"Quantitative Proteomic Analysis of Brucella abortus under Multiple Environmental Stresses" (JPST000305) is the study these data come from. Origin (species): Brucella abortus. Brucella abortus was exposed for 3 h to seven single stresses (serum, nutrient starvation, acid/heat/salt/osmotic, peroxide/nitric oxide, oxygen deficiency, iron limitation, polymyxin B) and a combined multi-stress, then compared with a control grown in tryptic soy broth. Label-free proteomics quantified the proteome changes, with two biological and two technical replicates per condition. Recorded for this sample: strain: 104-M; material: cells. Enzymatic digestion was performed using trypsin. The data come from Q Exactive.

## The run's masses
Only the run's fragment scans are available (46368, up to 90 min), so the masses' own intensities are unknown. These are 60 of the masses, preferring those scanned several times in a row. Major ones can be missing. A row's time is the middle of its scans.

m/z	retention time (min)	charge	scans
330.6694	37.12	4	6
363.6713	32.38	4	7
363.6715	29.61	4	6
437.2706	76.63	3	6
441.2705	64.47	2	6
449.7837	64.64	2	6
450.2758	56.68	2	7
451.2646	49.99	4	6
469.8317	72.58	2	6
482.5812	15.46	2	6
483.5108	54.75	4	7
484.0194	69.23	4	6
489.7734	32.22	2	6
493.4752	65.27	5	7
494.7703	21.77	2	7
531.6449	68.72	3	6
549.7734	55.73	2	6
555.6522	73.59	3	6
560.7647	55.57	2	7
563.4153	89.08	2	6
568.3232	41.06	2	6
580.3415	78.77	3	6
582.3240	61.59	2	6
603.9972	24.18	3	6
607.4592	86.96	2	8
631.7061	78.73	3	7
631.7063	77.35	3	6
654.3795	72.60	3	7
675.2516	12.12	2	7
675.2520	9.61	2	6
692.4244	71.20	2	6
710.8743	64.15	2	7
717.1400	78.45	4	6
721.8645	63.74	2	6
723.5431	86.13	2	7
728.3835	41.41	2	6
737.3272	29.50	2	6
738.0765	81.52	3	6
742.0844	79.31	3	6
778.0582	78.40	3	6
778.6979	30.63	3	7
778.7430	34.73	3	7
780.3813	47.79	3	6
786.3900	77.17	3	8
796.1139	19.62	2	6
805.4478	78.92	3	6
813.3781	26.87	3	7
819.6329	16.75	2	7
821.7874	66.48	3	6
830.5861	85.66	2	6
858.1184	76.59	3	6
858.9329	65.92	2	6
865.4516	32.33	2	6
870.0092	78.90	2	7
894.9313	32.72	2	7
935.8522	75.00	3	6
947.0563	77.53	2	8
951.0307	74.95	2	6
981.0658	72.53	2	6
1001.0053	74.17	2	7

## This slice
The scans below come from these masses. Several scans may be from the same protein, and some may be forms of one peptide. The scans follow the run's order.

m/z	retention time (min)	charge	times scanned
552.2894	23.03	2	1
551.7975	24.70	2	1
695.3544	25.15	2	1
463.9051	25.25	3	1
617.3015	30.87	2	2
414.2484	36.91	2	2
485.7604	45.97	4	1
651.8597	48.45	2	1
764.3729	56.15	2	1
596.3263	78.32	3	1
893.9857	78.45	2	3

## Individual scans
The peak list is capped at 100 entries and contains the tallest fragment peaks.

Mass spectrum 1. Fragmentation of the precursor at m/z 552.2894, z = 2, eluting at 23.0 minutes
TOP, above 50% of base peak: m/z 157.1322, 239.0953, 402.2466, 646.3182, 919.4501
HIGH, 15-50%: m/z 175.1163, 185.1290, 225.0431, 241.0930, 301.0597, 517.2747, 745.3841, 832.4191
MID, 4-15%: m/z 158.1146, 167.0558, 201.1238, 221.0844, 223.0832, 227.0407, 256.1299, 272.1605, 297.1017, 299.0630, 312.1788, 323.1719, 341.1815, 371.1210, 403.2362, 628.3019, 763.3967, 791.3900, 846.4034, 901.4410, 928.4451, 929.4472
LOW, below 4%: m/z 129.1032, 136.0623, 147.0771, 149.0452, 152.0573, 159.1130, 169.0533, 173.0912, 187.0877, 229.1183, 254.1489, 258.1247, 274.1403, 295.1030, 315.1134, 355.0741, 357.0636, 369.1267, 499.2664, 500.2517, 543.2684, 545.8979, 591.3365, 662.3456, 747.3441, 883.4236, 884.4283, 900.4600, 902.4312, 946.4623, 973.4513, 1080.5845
Interpretation: AISSVEN(+0.98)GVAR
Reliability: 0.98
Protein: Guanylate kinase (gmk, Q57EQ3)
Assignments:
157.1322	a2
919.4501	y9
646.3182	y6
402.2466	y4
185.1290	b2
517.2747	y5
175.1163	y1
832.4191	y8
745.3841	y7
256.1299	int SSV-H2O
201.1238	int IS
901.4410	y9-H2O
341.1815	b4-H2O
628.3019	y6-H2O
272.1605	b3
254.1489	b3-H2O
500.2517	y5-NH3
229.1183	int VE
902.4312	y9-NH3
274.1403	int SSV

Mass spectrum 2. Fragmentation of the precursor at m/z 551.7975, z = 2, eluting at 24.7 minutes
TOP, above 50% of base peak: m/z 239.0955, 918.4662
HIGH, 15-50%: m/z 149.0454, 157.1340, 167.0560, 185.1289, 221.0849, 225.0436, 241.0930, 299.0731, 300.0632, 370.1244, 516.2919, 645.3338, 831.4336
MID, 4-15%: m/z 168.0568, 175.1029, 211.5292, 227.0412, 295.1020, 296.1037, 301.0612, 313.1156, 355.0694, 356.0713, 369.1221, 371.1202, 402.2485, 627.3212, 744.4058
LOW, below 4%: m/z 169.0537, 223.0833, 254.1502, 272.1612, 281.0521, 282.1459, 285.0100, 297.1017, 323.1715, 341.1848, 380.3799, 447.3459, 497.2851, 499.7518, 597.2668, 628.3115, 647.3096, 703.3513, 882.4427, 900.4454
Compared with scan 1, this peptide measures about 0.98 Da lighter. The peaks in common include that scan's b2, b3 and y4. Moved by the same mass: that scan's y5 to 516.2919, y6 to 645.3338, y7 to 744.4058, y8 to 831.4336, y9 to 918.4662.
Interpretation: AISSVENGVAR
Reliability: 0.99
Protein: Guanylate kinase (gmk, Q57EQ3)
Assignments:
918.4662	y9
157.1340	a2
645.3338	y6
831.4336	y8
185.1289	b2
516.2919	y5
744.4058	y7
402.2485	y4
627.3212	y6-H2O
254.1502	b3-H2O
323.1715	y6++
272.1612	b3
341.1848	b4-H2O
628.3115	y6-NH3

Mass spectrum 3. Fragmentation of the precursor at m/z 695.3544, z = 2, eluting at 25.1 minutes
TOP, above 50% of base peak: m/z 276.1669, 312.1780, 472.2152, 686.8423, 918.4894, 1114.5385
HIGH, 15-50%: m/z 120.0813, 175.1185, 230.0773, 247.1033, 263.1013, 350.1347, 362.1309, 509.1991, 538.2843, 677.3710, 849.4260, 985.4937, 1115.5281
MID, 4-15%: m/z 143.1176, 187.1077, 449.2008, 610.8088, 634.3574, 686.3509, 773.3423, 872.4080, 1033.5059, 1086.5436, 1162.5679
Interpretation: RAEDTAEVIETR
Reliability: 0.99
Protein: Guanylate kinase (gmk, Q57EQ3)
Assignments:
686.8423	prec-NH3++
276.1669	y2
918.4894	y8
1114.5385	b10
472.2152	b4
175.1185	y1
985.4937	b9
872.4080	b8
773.3423	b7
1086.5436	a10
1162.5679	y10
686.3509	prec-H2O++

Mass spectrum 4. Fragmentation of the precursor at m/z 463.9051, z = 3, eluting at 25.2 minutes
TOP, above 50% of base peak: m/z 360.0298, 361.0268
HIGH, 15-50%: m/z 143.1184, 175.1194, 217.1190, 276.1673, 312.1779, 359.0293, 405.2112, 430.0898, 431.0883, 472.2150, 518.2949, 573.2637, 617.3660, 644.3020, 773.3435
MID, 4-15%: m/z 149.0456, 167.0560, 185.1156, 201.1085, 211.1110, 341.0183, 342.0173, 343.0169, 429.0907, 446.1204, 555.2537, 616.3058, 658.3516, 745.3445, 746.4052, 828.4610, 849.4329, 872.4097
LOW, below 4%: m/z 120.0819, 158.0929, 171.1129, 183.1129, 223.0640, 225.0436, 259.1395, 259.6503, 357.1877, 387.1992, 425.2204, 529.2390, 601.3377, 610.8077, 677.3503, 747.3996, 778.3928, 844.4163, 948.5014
Same neutral mass as scan 3, at another charge and at about the same time. Recurring here: that scan's b4, b7, b8, y1 and y2.
Interpretation: RAEDTAEVIETR
Reliability: 0.99
Protein: Guanylate kinase (gmk, Q57EQ3)
Assignments:
773.3435	b7
518.2949	y4
276.1673	y2
472.2150	b4
617.3660	y5
405.2112	y3
644.3020	b6
573.2637	b5
175.1194	y1
555.2537	b5-H2O
746.4052	y6
745.3445	a7
616.3058	a6
872.4097	b8
158.0929	y1-NH3
357.1877	b3
259.1395	y2-NH3
387.1992	y3-H2O
259.6503	y4++
844.4163	a8

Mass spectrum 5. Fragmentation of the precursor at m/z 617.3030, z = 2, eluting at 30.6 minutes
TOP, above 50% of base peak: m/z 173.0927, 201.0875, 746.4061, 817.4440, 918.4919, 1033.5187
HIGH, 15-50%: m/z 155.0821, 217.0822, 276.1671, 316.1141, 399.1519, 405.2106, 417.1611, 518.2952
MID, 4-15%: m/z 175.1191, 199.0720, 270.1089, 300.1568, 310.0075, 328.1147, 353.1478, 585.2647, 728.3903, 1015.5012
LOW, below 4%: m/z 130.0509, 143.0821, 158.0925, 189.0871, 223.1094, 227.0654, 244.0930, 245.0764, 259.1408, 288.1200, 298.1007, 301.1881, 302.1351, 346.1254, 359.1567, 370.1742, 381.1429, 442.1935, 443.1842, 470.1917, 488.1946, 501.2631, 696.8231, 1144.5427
Compared with scan 4, this peptide measures about 156.10 Da lighter. The peaks in common include that scan's y1, y2, y3, y4 and y6. Moved by the same mass: scan 4's b3 to 201.0875 (b2 here), b4 to 316.1141 (b3 here), b5 to 417.1611 (b4 here), b6 to 488.1946 (b5 here).
Interpretation: AEDTAEVIETR
Reliability: 0.99
Protein: Guanylate kinase (gmk, Q57EQ3)
Assignments:
1033.5187	y9
746.4061	y6
817.4440	y7
173.0927	a2
201.0875	b2
918.4919	y8
276.1671	y2
518.2952	y4
405.2106	y3
316.1141	b3
399.1519	b4-H2O
217.0822	int DT
417.1611	b4
175.1191	y1
1015.5012	y9-H2O
328.1147	int EDT-H2O
728.3903	y6-H2O
199.0720	int DT-H2O
300.1568	int AEV
189.0871	int DT-CO
259.1408	y2-NH3
346.1254	int EDT
245.0764	int ED
470.1917	b5-H2O
1144.5427	y10-H2O
298.1007	b3-H2O
227.0654	int ED-H2O
158.0925	y1-NH3
501.2631	y4-NH3
288.1200	a3
488.1946	b5
302.1351	int TAE

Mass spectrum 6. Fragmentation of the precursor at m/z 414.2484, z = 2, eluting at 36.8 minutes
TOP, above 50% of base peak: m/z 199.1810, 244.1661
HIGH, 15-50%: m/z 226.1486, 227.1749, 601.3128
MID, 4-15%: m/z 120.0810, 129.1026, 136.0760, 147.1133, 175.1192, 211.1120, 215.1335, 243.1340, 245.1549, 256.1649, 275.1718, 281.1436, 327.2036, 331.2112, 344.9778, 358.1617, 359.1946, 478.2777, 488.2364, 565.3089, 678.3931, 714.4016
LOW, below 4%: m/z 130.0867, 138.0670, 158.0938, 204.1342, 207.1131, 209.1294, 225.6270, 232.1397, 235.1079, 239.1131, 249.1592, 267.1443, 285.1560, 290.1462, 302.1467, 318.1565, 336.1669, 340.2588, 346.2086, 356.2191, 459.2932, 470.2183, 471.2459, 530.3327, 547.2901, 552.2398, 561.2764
Interpretation: LLLEDPK
Reliability: 0.99
Protein: Guanylate kinase (gmk, Q57EQ3)
Assignments:
244.1661	y2
199.1810	a2
601.3128	y5
227.1749	b2
129.1026	y1-H2O
714.4016	y6
147.1133	y1
358.1617	int LED
359.1946	y3
243.1340	int LE
488.2364	y4
130.0867	y1-NH3
471.2459	int LLED
470.2183	y4-H2O
340.2588	b3
356.2191	int LLE
Probably co-isolated: LIAALAAGK [z=2] - y2 204.1342, y3 275.1718, y4 346.2086, y5 459.2932, y6 530.3327

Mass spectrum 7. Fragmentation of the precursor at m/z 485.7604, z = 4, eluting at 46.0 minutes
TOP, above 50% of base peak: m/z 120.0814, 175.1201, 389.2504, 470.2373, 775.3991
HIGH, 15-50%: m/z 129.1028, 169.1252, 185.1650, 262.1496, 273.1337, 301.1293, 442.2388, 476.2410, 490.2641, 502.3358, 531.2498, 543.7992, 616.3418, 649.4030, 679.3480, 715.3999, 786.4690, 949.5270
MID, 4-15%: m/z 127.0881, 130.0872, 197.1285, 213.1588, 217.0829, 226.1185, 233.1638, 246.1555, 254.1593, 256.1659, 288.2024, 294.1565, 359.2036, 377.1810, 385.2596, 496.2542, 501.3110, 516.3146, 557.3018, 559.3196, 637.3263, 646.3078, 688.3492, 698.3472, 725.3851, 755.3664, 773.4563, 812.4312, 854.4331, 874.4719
Interpretation: RPSEIDGVHYHFITIR
Reliability: 0.99
Protein: Guanylate kinase (gmk, Q57EQ3)
Assignments:
120.0814	F immonium
470.2373	b4
175.1201	y1
389.2504	y3
786.4690	y6
949.5270	y7
543.7992	y8++
502.3358	y4
442.2388	a4
649.4030	y5
679.3480	y11++
301.1293	int HY
273.1337	int HY-CO
755.3664	b7
496.2542	b9++
217.0829	int SE
698.3472	b6
294.1565	int GVH
854.4331	b8
646.3078	b11++
254.1593	b2
288.2024	y2

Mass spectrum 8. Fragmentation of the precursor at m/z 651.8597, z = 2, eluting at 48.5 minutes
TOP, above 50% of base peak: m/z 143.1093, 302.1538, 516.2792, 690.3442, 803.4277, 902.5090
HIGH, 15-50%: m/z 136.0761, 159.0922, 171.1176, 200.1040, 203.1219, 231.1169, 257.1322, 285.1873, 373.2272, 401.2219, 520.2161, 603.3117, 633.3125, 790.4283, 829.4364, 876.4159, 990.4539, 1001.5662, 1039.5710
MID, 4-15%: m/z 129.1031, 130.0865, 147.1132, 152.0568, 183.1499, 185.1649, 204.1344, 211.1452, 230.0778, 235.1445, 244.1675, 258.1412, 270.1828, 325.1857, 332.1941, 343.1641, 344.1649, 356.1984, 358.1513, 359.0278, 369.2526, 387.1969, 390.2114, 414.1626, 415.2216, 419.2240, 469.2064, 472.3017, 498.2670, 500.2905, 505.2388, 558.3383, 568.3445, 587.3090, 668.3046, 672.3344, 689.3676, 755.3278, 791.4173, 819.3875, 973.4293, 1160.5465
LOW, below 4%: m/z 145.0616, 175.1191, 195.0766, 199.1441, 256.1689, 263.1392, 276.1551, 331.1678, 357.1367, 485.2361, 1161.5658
Interpretation: GLMVVISSPSGAGK
Reliability: 0.99
Protein: Guanylate kinase (gmk, Q57EQ3)
Assignments:
803.4277	y9
690.3442	y8
302.1538	b3
516.2792	y6
401.2219	b4
603.3117	y7
1001.5662	y11
373.2272	a4
231.1169	int MV
203.1219	int MV-CO
332.1941	y4
500.2905	b5
147.1132	y1
129.1031	y1-H2O
204.1344	y2
498.2670	y6-H2O
130.0865	y1-NH3
419.2240	y5
672.3344	y8-H2O
199.1441	int VV
145.0616	int SG
Probably co-isolated: AAGINGWIDEEK [z=2] - b3 200.1040, y2 276.1551, y5 633.3125, y6 819.3875, y7 876.4159, y8 990.4539

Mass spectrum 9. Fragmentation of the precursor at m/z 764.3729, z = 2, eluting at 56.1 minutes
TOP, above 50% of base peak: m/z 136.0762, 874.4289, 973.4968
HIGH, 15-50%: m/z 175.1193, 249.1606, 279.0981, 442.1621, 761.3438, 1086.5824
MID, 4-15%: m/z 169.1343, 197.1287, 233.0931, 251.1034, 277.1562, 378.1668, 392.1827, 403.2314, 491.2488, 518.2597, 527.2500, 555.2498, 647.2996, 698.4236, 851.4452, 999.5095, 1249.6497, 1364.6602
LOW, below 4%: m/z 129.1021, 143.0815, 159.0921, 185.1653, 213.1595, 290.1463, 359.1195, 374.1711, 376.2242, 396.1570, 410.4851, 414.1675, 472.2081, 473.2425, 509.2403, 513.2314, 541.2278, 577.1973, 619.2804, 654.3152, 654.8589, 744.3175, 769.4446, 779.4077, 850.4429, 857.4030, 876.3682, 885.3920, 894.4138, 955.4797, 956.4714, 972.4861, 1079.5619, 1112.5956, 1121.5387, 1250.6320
Interpretation: YDYIVINEDLDR
Reliability: 0.99
Protein: Guanylate kinase (gmk, Q57EQ3)
Assignments:
973.4968	y8
136.0762	Y immonium
874.4289	y7
442.1621	b3
279.0981	b2
761.3438	y6
1086.5824	y9
175.1193	y1
249.1606	int YI-CO
403.2314	y3
1249.6497	y10
251.1034	a2
527.2500	a4
277.1562	int YI
555.2498	b4
392.1827	int DYI
518.2597	y4
647.2996	y5
491.2488	int DYIV
654.3152	b5
185.1653	int IV-CO
857.4030	y7-NH3
376.2242	int YIV
744.3175	y6-NH3
213.1595	int IV
955.4797	y8-H2O
956.4714	y8-NH3
414.1675	a3
290.1463	y2
359.1195	int NED
472.2081	int INED

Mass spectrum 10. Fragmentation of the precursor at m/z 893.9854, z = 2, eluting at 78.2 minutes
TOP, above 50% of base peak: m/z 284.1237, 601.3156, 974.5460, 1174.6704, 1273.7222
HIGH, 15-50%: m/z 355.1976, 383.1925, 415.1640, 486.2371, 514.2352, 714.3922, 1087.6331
Interpretation: MPADVVSIFILPPTMR
Reliability: 0.90
Protein: Guanylate kinase (gmk, Q57EQ3)
Assignments:
601.3156	y5
1174.6704	y10
974.5460	y8
284.1237	int PAD
1273.7222	y11
486.2371	a5
383.1925	int PADV
1087.6331	y9
514.2352	b5
714.3922	y6
415.1640	b4

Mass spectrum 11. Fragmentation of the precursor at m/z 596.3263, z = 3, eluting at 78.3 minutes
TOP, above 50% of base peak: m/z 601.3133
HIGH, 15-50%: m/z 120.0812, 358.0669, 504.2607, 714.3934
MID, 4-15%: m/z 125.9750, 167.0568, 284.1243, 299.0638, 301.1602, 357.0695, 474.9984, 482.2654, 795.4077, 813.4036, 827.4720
Interpretation: MPADVVSIFILPPTMR
Reliability: 0.90
Protein: Guanylate kinase (gmk, Q57EQ3)
Assignments:
601.3133	y5
120.0812	F immonium
504.2607	y4
714.3934	y6
301.1602	y5++
827.4720	y7
795.4077	b8-H2O
284.1243	int PAD
813.4036	b8

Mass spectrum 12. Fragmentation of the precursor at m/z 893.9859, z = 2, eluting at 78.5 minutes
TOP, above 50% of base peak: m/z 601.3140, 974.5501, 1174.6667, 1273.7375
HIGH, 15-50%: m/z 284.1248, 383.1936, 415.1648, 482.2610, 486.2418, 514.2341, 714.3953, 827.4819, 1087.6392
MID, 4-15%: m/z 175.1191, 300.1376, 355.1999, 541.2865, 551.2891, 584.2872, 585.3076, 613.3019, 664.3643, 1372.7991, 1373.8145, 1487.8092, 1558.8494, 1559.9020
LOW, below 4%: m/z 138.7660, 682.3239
The same neutral mass as scan 11, in a different charge state and at about the same time. The peaks in common include that scan's y5, y6 and y7.
Interpretation: MPADVVSIFILPPTMR
Reliability: 0.99
Protein: Guanylate kinase (gmk, Q57EQ3)
Assignments:
601.3140	y5
1174.6667	y10
974.5501	y8
1273.7375	y11
383.1936	int PADV
284.1248	int PAD
714.3953	y6
415.1648	b4
1087.6392	y9
482.2610	int PADVV
486.2418	a5
514.2341	b5
827.4819	y7
584.2872	y5-NH3
613.3019	b6
300.1376	b3
1372.7991	y12
175.1191	y1
585.3076	a6
682.3239	b7-H2O

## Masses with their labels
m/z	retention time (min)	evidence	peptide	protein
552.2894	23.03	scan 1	AISSVEN(+0.98)GVAR	gmk
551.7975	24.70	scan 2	AISSVENGVAR	gmk
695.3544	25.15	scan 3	RAEDTAEVIETR	gmk
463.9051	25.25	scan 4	RAEDTAEVIETR	gmk
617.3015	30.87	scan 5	AEDTAEVIETR	gmk
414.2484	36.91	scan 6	LLLEDPK	gmk
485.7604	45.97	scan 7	RPSEIDGVHYHFITIR	gmk
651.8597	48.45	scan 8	GLMVVISSPSGAGK	gmk
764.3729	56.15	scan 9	YDYIVINEDLDR	gmk
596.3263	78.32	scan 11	MPADVVSIFILPPTMR	gmk
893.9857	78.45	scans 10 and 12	MPADVVSIFILPPTMR	gmk

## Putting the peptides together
- Scans 1, 2, 3, 4, 5, 6, 7, 8, 9, 10, 11 and 12: 8 peptides of Guanylate kinase (gmk, Q57EQ3). These scans cover residues 2-12, 14-27, 33-39, 54-69, 124-139, 148-159 and 173-184 of its 220 residues.